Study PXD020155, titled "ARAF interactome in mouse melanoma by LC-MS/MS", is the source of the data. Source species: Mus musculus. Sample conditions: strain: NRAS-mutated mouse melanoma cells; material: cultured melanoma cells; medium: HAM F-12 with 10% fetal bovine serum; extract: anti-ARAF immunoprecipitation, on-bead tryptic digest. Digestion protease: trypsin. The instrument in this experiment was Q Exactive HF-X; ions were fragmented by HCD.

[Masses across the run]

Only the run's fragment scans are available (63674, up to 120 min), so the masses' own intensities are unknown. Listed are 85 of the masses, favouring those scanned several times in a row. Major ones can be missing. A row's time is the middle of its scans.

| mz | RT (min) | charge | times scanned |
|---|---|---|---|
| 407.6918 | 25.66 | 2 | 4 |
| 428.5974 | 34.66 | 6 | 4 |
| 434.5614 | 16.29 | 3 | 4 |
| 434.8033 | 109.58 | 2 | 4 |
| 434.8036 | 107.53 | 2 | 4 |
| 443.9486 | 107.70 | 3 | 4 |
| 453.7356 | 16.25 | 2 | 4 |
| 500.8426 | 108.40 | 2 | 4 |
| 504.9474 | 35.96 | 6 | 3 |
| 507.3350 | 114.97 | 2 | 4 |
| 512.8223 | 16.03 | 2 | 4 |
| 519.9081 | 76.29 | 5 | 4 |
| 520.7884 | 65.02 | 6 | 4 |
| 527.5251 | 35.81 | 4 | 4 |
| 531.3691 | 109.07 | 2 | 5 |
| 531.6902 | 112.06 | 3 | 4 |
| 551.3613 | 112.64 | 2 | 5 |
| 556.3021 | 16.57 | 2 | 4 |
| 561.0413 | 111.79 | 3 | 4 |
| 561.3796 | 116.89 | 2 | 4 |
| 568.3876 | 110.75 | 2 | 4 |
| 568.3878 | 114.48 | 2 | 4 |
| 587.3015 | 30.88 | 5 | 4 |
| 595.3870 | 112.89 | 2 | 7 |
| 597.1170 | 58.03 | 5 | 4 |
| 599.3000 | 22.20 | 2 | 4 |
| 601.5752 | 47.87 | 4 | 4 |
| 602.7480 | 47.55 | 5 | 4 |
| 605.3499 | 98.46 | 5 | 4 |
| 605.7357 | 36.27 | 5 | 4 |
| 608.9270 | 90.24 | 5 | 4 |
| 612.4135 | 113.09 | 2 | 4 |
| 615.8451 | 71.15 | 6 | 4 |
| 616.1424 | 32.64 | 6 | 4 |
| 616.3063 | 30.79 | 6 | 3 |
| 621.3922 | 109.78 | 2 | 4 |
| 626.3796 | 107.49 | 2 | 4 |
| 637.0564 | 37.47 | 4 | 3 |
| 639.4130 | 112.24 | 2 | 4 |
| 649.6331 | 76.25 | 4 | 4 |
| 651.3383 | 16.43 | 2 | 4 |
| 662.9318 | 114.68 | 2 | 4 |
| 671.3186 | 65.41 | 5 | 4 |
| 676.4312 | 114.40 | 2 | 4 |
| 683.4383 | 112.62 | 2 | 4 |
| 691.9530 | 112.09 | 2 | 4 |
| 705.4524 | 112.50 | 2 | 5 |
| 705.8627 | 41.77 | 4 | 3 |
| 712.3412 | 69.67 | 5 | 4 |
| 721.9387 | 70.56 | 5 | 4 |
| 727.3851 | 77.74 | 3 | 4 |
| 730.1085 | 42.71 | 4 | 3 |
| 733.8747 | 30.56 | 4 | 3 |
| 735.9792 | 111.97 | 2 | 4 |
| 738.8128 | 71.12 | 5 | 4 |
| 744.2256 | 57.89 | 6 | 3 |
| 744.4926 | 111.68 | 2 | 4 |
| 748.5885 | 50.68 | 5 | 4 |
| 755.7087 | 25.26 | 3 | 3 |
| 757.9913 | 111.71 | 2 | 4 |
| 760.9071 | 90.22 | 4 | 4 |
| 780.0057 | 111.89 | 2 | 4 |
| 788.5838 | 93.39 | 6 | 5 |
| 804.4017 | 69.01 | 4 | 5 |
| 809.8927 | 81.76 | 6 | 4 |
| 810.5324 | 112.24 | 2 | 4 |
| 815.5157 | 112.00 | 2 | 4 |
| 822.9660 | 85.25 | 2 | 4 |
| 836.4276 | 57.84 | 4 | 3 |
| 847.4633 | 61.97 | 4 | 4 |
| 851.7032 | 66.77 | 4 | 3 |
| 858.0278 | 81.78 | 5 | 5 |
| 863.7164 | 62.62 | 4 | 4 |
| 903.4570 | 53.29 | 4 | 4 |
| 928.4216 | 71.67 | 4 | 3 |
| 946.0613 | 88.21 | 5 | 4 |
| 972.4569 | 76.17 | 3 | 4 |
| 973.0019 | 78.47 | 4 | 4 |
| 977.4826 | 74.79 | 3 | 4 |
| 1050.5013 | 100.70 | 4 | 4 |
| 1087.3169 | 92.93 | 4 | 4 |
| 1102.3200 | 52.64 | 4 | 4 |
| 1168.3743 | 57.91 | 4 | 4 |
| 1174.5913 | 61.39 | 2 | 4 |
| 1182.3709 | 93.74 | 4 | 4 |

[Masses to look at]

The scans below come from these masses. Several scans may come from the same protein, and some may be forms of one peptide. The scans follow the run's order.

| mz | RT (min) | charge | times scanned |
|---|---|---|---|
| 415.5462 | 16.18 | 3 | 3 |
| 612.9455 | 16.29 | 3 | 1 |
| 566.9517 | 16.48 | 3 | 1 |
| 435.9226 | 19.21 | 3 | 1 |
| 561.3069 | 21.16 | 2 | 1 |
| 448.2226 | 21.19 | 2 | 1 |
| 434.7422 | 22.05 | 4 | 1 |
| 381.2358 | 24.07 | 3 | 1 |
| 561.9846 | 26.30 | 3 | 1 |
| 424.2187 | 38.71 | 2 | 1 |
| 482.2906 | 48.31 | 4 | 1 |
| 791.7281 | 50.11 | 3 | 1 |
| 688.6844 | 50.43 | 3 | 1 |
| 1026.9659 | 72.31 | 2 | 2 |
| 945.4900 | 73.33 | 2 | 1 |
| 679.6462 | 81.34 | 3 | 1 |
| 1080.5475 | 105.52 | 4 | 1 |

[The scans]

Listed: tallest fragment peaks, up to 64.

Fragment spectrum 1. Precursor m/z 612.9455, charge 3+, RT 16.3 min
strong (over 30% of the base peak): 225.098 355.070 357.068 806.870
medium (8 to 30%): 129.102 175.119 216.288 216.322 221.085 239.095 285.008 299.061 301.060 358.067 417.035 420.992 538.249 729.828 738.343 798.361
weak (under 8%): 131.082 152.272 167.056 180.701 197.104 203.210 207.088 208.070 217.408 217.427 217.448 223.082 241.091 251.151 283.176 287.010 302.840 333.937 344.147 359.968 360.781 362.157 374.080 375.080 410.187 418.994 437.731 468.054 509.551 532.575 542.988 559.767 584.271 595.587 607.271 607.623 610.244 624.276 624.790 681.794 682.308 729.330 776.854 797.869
What each peak is: y1 = 175.119, y6 2+ = 437.731, y8 2+ = 559.767, y9 2+ = 624.276, y10 2+ = 681.794, y11 2+ = 738.343, y12 2+ = 806.870, y12 3+ = 538.249, b2 = 225.098, b3 = 362.157, y11-H2O 2+ = 729.330, y11-NH3 2+ = 729.828, y12-H2O 2+ = 797.869, y12-NH3 2+ = 798.361, b2-H2O = 207.088, b3-H2O = 344.147, a2 = 197.104, parent-NH3 3+ = 607.271
Proposed sequence: SHHLDEDEERERER
Reliability: 0.99
Alternative assignments: none
Protein: BTB/POZ domain-containing adapter for CUL3-mediated RhoA degradation protein 3 (Kctd10, Q922M3)

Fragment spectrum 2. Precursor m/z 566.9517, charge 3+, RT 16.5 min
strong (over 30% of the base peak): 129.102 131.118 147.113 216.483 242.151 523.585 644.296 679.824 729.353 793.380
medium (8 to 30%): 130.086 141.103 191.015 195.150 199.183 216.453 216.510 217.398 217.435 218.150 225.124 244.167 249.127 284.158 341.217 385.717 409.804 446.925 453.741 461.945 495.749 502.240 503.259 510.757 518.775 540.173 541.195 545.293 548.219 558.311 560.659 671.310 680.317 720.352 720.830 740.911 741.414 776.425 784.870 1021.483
What each peak is: y1 = 147.113, y8 2+ = 453.741, y9 = 1021.483, y11 2+ = 644.296, y12 2+ = 679.824, y13 2+ = 729.353, b2 = 242.151, b3 = 341.217, b7 = 793.380, y1-H2O = 129.102, y1-NH3 = 130.086, y9-H2O 2+ = 502.240, y12-NH3 2+ = 671.310, y13-H2O 2+ = 720.352, y13-NH3 2+ = 720.830, y14-NH3 2+ = 784.870, b2-NH3 = 225.124
Proposed sequence: IQVAHEDSGREDKSK
Reliability: 0.90
Alternative assignments: none
Protein: Cullin-7 (Cul7, Q8VE73)

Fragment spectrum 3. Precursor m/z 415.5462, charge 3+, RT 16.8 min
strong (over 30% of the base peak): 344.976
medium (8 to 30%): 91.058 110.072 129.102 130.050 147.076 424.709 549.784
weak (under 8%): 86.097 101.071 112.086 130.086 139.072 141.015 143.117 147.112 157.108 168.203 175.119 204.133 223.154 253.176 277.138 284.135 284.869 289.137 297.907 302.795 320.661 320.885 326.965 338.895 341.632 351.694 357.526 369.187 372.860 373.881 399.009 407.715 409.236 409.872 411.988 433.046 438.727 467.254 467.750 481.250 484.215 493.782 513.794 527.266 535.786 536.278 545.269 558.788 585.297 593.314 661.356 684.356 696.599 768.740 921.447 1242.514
What each peak is: y1 = 147.076, y2 = 284.135, y7 2+ = 438.727, b3 = 369.187, b4 = 484.215, b5 2+ = 320.661, b7 2+ = 424.709, b8 2+ = 481.250, b9 2+ = 549.784, y1-NH3 = 130.050, parent-NH3 3+ = 409.872, Imm-L/I = 86.097, Imm-Q = 101.071, Imm-H = 110.072, Imm-R-NH3 = 112.086
Proposed sequence: RPDDRAHLHQ
Reliability: 0.99
Alternative assignments: none
Protein: BTB/POZ domain-containing adapter for CUL3-mediated RhoA degradation protein 3 (Kctd10, Q922M3)

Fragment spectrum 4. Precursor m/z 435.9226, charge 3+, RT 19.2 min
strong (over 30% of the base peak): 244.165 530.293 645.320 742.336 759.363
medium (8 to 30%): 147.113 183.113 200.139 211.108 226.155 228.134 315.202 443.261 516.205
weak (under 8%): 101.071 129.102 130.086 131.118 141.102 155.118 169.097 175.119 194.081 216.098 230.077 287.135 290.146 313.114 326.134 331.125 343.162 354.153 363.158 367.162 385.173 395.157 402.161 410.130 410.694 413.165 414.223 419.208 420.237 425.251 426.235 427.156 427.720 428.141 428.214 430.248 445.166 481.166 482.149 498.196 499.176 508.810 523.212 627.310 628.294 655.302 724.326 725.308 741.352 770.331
What each peak is: y1 = 175.119, y2 = 290.146, b8 2+ = 508.810, y3-H2O 2+ = 194.081, parent-NH3 3+ = 430.248
Proposed sequence: RIHIKRPDDR
Reliability: 0.60
Alternative assignments: none
Protein: BTB/POZ domain-containing adapter for CUL3-mediated RhoA degradation protein 3 (Kctd10, Q922M3), if the peptide is right
Likely also present: LNDSQAPK, 2+, precursor 436.73. Ions: y1 = 147.113, b2 = 228.134, y2 = 244.165, y3 = 315.202, b3 = 343.162, y4 = 443.261, y5 = 530.293, y6 = 645.320, y7 = 759.363

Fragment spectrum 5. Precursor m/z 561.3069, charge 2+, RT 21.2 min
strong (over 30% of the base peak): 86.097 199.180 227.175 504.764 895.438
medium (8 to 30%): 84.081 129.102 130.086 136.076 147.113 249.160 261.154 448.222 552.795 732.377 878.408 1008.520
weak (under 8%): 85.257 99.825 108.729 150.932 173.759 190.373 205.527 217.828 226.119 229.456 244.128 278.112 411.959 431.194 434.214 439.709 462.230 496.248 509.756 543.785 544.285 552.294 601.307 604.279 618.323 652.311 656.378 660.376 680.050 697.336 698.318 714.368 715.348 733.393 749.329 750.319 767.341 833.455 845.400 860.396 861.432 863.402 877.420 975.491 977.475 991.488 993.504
What each peak is: y1 = 147.113, y2 = 261.154, y4 = 462.230, y6 = 732.377, y7 = 895.438, y7 2+ = 448.222, y8 = 1008.520, y8 2+ = 504.764, b2 = 227.175, b5 = 660.376, b8 = 975.491, y1-H2O = 129.102, y1-NH3 = 130.086, y2-NH3 = 244.128, y5-NH3 = 601.307, y6-H2O = 714.368, y6-NH3 = 715.348, y7-H2O = 877.420, y7-NH3 = 878.408, y7-NH3 2+ = 439.709, y8-NH3 = 991.488, y8-NH3 2+ = 496.248, a2 = 199.180, parent-NH3 2+ = 552.795, int(YN) = 278.112, int(YNR) = 434.214, Imm-K-NH3 = 84.081, Imm-L/I = 86.097, Imm-Y = 136.076
Proposed sequence: LLYNRSNNK
Reliability: 0.99
Alternative assignments: none
Protein: BTB/POZ domain-containing adapter for CUL3-mediated RhoA degradation protein 3 (Kctd10, Q922M3) (or a close relative)

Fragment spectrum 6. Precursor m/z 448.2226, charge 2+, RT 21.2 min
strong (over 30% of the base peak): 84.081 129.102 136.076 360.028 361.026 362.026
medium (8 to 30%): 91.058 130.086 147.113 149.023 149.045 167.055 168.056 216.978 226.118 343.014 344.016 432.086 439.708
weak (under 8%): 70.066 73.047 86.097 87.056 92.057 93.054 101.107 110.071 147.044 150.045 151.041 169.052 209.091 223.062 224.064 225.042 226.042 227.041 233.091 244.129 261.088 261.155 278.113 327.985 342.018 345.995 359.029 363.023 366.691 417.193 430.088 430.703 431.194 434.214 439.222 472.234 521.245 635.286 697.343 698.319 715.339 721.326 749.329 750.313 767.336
Relative to scan 5, the neutral mass is about 226.17 Da lighter. Recurring here: that scan's y1 and y2. Moved by the same mass: that scan's b5 to 434.214 (b3 here), b8 to 749.329 (b6 here).
What each peak is: y1 = 147.113, y2 = 261.155, y6 2+ = 366.691, b2 = 278.113, b3 = 434.214, b4 = 521.245, b5 = 635.286, b6 = 749.329, y1-H2O = 129.102, y1-NH3 = 130.086, y2-NH3 = 244.129, y6-NH3 = 715.339, b2-NH3 = 261.088, parent-H2O 2+ = 439.222, parent-NH3 2+ = 439.708, Imm-K-NH3 = 84.081, Imm-N = 87.056, Imm-K = 101.107, Imm-Y = 136.076
Proposed sequence: YNRSNNK
Reliability: 0.85
Alternative assignments: none
Protein: BTB/POZ domain-containing adapter for CUL3-mediated RhoA degradation protein 3 (Kctd10, Q922M3) (or a close relative)

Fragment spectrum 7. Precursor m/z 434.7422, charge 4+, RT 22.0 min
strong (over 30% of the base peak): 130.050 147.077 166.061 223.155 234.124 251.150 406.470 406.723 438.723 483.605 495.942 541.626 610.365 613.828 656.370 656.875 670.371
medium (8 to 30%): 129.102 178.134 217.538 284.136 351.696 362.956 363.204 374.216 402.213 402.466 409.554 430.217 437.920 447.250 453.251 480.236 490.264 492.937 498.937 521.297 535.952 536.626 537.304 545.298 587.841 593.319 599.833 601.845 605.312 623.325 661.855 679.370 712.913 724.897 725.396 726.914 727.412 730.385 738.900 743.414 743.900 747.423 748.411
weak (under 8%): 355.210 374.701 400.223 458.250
Compared with scan 3, this peptide measures about 491.32 Da heavier. The peaks in common include that scan's y1, y2 and y7 2+. Shifted by that mass, divided by the ion's charge: scan 3's b7 2+ to 670.371 (b11 2+ here), b8 2+ to 726.914 (b12 2+ here).
What each peak is: y1 = 147.077, y2 = 284.136, y5 = 605.312, y7 2+ = 438.723, y11 3+ = 458.250, y12 2+ = 743.414, y12 3+ = 495.942, y13 3+ = 541.626, y13 4+ = 406.470, b2 = 251.150, b10 2+ = 601.845, b11 2+ = 670.371, b11 3+ = 447.250, b12 2+ = 726.914, y1-NH3 = 130.050, y7-NH3 2+ = 430.217, b11-NH3 2+ = 661.855, a2 = 223.155, y13 4+ isotope = 406.723
Proposed sequence: IHIKRPDDRAHLHQ
Reliability: 0.99
Alternative assignments: none
Protein: BTB/POZ domain-containing adapter for CUL3-mediated RhoA degradation protein 3 (Kctd10, Q922M3)

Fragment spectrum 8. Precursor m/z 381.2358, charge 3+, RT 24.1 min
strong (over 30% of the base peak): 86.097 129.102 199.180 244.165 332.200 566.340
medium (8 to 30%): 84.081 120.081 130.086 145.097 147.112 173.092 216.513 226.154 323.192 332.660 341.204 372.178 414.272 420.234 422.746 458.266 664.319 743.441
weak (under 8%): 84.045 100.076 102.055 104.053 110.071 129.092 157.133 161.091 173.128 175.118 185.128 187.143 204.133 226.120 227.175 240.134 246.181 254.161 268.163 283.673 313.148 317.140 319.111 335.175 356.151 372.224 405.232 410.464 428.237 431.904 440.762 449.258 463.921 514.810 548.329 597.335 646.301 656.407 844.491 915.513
What each peak is: y1 = 147.112, y2 = 246.181, y4 = 414.272, y6 = 656.407, y7 = 743.441, y7 2+ = 372.224, y8 = 844.491, y8 2+ = 422.746, y9 2+ = 458.266, y10 2+ = 514.810, b2 = 227.175, y1-H2O = 129.102, y1-NH3 = 130.086, y9-H2O 2+ = 449.258, a2 = 199.180, int(PAV) = 268.163, Imm-K-NH3 = 84.081, Imm-L/I = 86.097
Proposed sequence: LIATSNKPAVK
Reliability: 0.99
Alternative assignments: none
Protein: BTB/POZ domain-containing adapter for CUL3-mediated RhoA degradation protein 3 (Kctd10, Q922M3)

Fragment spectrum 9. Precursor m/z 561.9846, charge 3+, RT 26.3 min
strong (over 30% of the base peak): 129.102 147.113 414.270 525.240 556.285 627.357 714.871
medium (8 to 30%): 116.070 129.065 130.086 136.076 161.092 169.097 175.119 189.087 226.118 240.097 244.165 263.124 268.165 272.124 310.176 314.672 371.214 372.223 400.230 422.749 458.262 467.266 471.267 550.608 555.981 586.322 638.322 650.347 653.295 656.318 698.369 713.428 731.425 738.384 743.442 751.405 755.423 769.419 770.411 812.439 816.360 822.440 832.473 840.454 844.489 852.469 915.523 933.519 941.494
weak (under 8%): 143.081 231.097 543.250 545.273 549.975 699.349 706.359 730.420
Against scan 8, the neutral mass is about 542.25 Da heavier. Recurring here: that scan's y1, y4, y7, y7 2+, y8, y8 2+ and y9 2+. Shifted by that mass: scan 8's b2 to 769.419 (b6 here).
What each peak is: y1 = 147.113, y4 = 414.270, y7 = 743.442, y7 2+ = 372.223, y8 = 844.489, y8 2+ = 422.749, y9 = 915.523, y9 2+ = 458.262, y13 2+ = 713.428, b4 = 543.250, b6 = 769.419, b7 = 840.454, b8 = 941.494, y1-H2O = 129.102, y1-NH3 = 130.086, b4-H2O = 525.240, b4-H2O 2+ = 263.124, b5-H2O = 638.322, b6-H2O = 751.405, b7-H2O = 822.440, a2 = 231.097, parent-H2O 3+ = 555.981, int(PAV) = 268.165
Proposed sequence: EEQRLIATSNKPAVK
Reliability: 0.99
Alternative assignments: none
Protein: BTB/POZ domain-containing adapter for CUL3-mediated RhoA degradation protein 3 (Kctd10, Q922M3)

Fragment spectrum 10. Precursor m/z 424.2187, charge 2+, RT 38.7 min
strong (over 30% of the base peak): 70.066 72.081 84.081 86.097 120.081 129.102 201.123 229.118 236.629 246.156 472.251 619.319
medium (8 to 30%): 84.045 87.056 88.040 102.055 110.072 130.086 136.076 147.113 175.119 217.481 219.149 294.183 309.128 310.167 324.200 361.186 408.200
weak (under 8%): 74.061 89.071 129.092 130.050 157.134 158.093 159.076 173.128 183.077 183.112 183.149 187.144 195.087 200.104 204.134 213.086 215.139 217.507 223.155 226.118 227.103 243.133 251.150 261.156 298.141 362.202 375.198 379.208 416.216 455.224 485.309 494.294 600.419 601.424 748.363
What each peak is: y1 = 175.119, y2 = 246.156, y3 = 375.198, y4 = 472.251, y4 2+ = 236.629, y5 = 619.319, y5 2+ = 310.167, y6 = 748.363, b2 = 229.118, y1-NH3 = 158.093, b4-H2O = 455.224, a2 = 201.123, int(PE) = 227.103, int(PEA) = 298.141, Imm-P = 70.066, Imm-V = 72.081, Imm-E-H2O = 84.045, Imm-E = 102.055, Imm-F = 120.081
Proposed sequence: VEFPEAR
Reliability: 0.99
Alternative assignments: none
Protein: BTB/POZ domain-containing adapter for CUL3-mediated RhoA degradation protein 3 (Kctd10, Q922M3) (or a close relative)

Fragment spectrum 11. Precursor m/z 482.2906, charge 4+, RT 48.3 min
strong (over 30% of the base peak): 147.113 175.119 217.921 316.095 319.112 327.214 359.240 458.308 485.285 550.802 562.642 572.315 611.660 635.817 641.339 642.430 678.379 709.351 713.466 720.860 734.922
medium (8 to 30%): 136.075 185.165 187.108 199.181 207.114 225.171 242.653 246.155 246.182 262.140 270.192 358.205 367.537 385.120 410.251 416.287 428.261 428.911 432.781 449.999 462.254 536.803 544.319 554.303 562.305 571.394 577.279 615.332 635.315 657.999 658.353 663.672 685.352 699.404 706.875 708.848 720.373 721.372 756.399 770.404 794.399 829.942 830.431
What each peak is: y1 = 175.119, y2 = 246.155, y3 = 359.240, y4 = 458.308, y5 = 571.394, y6 = 642.430, y7 = 713.466, b7 = 641.339, b11 2+ = 550.802, b11 3+ = 367.537, b13 3+ = 428.911, b14 2+ = 678.379, b15 2+ = 734.922, int(RGL) = 327.214
Proposed sequence: GAGRGLEKPPHLAALVLAR
Reliability: 0.99
Alternative assignments: none
Protein: N-acylneuraminate cytidylyltransferase (Cmas, Q99KK2)

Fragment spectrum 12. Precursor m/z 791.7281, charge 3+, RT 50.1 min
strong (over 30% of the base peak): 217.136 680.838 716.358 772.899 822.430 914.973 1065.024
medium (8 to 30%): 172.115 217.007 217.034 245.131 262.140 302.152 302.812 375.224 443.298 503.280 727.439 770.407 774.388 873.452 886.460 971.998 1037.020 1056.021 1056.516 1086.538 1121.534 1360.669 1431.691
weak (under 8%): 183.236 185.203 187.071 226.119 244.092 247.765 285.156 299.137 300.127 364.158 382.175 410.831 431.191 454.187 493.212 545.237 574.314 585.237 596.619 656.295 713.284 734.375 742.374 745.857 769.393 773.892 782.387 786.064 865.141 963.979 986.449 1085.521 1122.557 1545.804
What each peak is: y2 = 262.140, y3 = 375.224, y5 = 503.280, y6 = 574.314, y13 = 1360.669, y13 2+ = 680.838, y14 = 1431.691, y14 2+ = 716.358, y15 2+ = 772.899, y16 2+ = 822.430, y17 2+ = 886.460, y18 2+ = 914.973, y19 2+ = 971.998, y21 2+ = 1065.024, b2 = 245.131, b3 = 302.152, b4 = 431.191, b5 = 545.237, b21 2+ = 1056.516, y21-H2O 2+ = 1056.021, b6-NH3 = 585.237, b7-NH3 = 713.284, a2 = 217.136, int(GE) = 187.071, int(EN) = 244.092, int(GQV) = 285.156
Proposed sequence: MLGENGQVIAPSRESTEAGALDK
Reliability: 0.99
Alternative assignments: none
Protein: Cullin-7 (Cul7, Q8VE73)

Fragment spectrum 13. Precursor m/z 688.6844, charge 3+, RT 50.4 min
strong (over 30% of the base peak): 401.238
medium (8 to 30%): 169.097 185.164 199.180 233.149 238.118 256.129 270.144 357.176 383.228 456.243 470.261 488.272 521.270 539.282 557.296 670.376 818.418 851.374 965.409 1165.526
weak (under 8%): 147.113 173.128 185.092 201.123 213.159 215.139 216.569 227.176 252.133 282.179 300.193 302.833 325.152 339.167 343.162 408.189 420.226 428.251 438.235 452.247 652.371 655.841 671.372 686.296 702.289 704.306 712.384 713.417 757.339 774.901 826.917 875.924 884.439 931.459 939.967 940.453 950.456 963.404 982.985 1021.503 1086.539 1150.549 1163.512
What each peak is: y1 = 147.113, y13 2+ = 774.901, y14 2+ = 818.418, y17 2+ = 982.985, y4-H2O = 428.251, y5-NH3 = 557.296, y9-NH3 2+ = 521.270, b2-H2O = 169.097, b17-H2O 2+ = 950.456
Proposed sequence: VSNQSFTEIERQAQVAEK
Reliability: 0.60
Alternative assignments: none
Protein: ADP-ribosylation factor GTPase-activating protein 2 (Arfgap2, Q99K28), if the peptide is right

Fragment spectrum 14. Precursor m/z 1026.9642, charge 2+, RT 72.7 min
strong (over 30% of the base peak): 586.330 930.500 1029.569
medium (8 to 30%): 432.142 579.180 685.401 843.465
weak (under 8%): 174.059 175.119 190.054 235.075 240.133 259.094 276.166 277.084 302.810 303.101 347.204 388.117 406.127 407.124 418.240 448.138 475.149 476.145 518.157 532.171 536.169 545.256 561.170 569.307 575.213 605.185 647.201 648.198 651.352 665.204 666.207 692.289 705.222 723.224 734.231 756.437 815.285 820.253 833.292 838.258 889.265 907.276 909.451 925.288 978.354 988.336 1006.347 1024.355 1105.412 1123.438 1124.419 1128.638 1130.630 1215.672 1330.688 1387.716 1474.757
What each peak is: y1 = 175.119, y2 = 276.166, y3 = 347.204, y4 = 418.240, y6 = 586.330, y7 = 685.401, y8 = 756.437, y9 = 843.465, y10 = 930.500, y11 = 1029.569, y12 = 1128.638, y13 = 1215.672, y14 = 1330.688, y15 = 1387.716, y16 = 1474.757, b1 = 174.059, b2 = 303.101, b3 = 432.142, b4 = 579.180, b5 = 666.207, b6 = 723.224, b7 = 838.258, b8 = 925.288, b9 = 1024.355, b10 = 1123.438, y6-NH3 = 569.307, b4-H2O = 561.170, b5-H2O = 648.198, b6-H2O = 705.222, b7-H2O = 820.253, b8-H2O = 907.276, b9-H2O = 1006.347, b10-H2O = 1105.412, int(M(ox)S) = 235.075, int(PAA) = 240.133, int(EE) = 259.094, int(EM(ox)) = 277.084, int(EEM(ox)-H2O) = 388.117, int(EEM(ox)) = 406.127, int(M(ox)SGD) = 407.124
Proposed sequence: (ac)-MEEM(ox)SGDSVVSSAVPAAATR
Reliability: 0.95
Alternative assignments: none
Protein: BTB/POZ domain-containing adapter for CUL3-mediated RhoA degradation protein 3 (Kctd10, Q922M3)

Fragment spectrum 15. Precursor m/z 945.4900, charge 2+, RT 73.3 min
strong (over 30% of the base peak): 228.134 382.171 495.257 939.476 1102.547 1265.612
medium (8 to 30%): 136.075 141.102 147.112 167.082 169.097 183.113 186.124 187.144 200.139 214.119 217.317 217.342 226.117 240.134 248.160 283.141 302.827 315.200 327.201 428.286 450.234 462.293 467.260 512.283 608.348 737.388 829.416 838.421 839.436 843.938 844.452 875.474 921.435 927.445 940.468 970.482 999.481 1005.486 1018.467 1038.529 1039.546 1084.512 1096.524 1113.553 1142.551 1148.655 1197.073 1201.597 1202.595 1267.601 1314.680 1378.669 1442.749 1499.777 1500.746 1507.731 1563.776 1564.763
What each peak is: y1 = 147.112, y2 = 248.160, y4 = 462.293, y6 = 737.388, y7 = 838.421, y8 = 939.476, y9 = 1102.547, y10 = 1265.612, y11 = 1378.669, y14 = 1563.776, b2 = 228.134, b3 = 327.201, b6 = 512.283, y13-CH4SO = 1442.749, y14-CH4SO = 1499.777, b6-NH3 = 495.257, b7-NH3 = 608.348, a2 = 200.139, int(NV-CO) = 186.124, int(NV) = 214.119, Imm-Y = 136.075
Proposed sequence: LNVGGALYYTTM(ox)QTLTK
Reliability: 0.99
Alternative assignments: none
Protein: BTB/POZ domain-containing adapter for CUL3-mediated RhoA degradation protein 3 (Kctd10, Q922M3)

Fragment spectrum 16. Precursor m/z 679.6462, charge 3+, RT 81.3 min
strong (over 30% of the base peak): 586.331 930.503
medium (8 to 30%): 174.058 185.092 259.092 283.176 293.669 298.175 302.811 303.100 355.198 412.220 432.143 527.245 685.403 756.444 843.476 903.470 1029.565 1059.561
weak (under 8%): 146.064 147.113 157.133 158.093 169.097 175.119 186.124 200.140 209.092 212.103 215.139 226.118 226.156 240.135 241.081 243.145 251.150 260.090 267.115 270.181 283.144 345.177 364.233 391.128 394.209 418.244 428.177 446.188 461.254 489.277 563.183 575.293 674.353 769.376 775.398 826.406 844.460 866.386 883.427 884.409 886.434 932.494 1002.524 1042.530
Relative to scan 14, the neutral mass is about 16.00 Da lighter. The peaks in common include scan 14's y1, y4, y6, y7, y8, y9, y10 and y11. Shifted by that mass: scan 14's b4 to 563.183.
What each peak is: y1 = 175.119, y4 = 418.244, y5 = 489.277, y6 = 586.331, y6 2+ = 293.669, y7 = 685.403, y8 = 756.444, y9 = 843.476, y10 = 930.503, y11 = 1029.565, b1 = 174.058, b2 = 303.100, b3 = 432.143, b4 = 563.183, y1-NH3 = 158.093, a1 = 146.064, int(PA) = 169.097, int(PAA) = 240.135, int(EE-H2O) = 241.081, int(EE) = 259.092, int(SGD) = 260.090, int(VSSA) = 345.177, int(SAVP) = 355.198, int(MSGD) = 391.128, int(PAAAT) = 412.220
Proposed sequence: (ac)-MEEMSGDSVVSSAVPAAATR
Reliability: 0.99
Alternative assignments: none
Protein: BTB/POZ domain-containing adapter for CUL3-mediated RhoA degradation protein 3 (Kctd10, Q922M3)

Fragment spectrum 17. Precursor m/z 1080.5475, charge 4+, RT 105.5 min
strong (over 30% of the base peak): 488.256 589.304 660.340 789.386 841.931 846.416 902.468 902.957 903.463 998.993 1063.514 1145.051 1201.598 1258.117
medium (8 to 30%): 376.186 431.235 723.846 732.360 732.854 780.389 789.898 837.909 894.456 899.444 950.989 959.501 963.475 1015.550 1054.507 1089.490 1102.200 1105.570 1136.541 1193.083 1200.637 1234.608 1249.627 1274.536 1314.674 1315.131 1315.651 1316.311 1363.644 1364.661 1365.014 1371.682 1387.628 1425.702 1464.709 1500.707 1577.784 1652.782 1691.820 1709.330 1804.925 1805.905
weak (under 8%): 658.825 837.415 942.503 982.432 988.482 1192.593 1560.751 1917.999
What each peak is: y5 = 431.235, y6 = 488.256, y7 = 589.304, y8 = 660.340, y9 = 789.386, y10 = 902.468, y11 = 1015.550, y13 = 1200.637, y14 = 1315.651, y18 2+ = 841.931, y19 2+ = 899.444, y20 2+ = 963.475, y21 2+ = 998.993, y22 2+ = 1063.514, y23 2+ = 1145.051, y24 2+ = 1201.598, y25 2+ = 1258.117, y26 2+ = 1314.674, y27 2+ = 1371.682, b3 = 376.186, b8 = 942.503, b9 = 1105.570, b10 = 1234.608, b11 = 1363.644, b12 = 1464.709, b12 2+ = 732.854, b13 = 1577.784, b14 = 1691.820, b14 2+ = 846.416, b15 = 1804.925, b15 2+ = 902.957, b16 = 1917.999, b16 2+ = 959.501, b24 2+ = 1425.702, b29 3+ = 1102.200, b30 2+ = 1709.330, y22-H2O 2+ = 1054.507, y23-NH3 2+ = 1136.541, y24-H2O 2+ = 1192.593, y24-NH3 2+ = 1193.083, y25-NH3 2+ = 1249.627, b12-H2O 2+ = 723.846, b13-NH3 = 1560.751, b13-H2O 2+ = 780.389, b14-H2O 2+ = 837.415, b14-NH3 2+ = 837.909, b16-NH3 2+ = 950.989, b15 2+ isotope = 903.463
Proposed sequence: VEFPEARIYEETLNILLYEAQDGRGPDNALLEATGGAAGR
Reliability: 0.99
Alternative assignments: none
Protein: BTB/POZ domain-containing adapter for CUL3-mediated RhoA degradation protein 3 (Kctd10, Q922M3)

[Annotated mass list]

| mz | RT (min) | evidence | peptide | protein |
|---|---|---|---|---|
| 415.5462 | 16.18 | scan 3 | RPDDRAHLHQ | Kctd10 |
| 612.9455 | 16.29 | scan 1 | SHHLDEDEERERER | Kctd10 |
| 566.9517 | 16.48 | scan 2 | IQVAHEDSGREDKSK | Cul7 |
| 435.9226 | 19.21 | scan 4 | RIHIKRPDDR (uncertain) | Kctd10, if the peptide is right |
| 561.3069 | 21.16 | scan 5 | LLYNRSNNK | Kctd10 (or a close relative) |
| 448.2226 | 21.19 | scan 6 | YNRSNNK | Kctd10 (or a close relative) |
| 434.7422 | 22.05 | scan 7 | IHIKRPDDRAHLHQ | Kctd10 |
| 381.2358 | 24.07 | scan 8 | LIATSNKPAVK | Kctd10 |
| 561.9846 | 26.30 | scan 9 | EEQRLIATSNKPAVK | Kctd10 |
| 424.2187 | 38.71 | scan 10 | VEFPEAR | Kctd10 (or a close relative) |
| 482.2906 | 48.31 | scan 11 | GAGRGLEKPPHLAALVLAR | Cmas |
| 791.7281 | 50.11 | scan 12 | MLGENGQVIAPSRESTEAGALDK | Cul7 |
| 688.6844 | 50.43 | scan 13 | VSNQSFTEIERQAQVAEK (uncertain) | Arfgap2, if the peptide is right |
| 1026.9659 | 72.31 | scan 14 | (ac)-MEEM(ox)SGDSVVSSAVPAAATR | Kctd10 |
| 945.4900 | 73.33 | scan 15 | LNVGGALYYTTM(ox)QTLTK | Kctd10 |
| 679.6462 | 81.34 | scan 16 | (ac)-MEEMSGDSVVSSAVPAAATR | Kctd10 |
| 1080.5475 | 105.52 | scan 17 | VEFPEARIYEETLNILLYEAQDGRGPDNALLEATGGAAGR | Kctd10 |

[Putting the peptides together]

- Scans 1, 3, 5, 6, 7, 8, 9, 10, 14, 15, 16 and 17: 11 peptides of BTB/POZ domain-containing adapter for CUL3-mediated RhoA degradation protein 3 (Kctd10, Q922M3). These scans cover residues 1-20, 36-52, 148-171, 242-295 and 302-315 of its 315 residues. 3 of the peptides could also come from a close relative. Scan 4 may belong here too.
- Scans 2 and 12: 2 peptides of Cullin-7 (Cul7, Q8VE73). These scans cover residues 80-102 and 1319-1333 of its 1689 residues.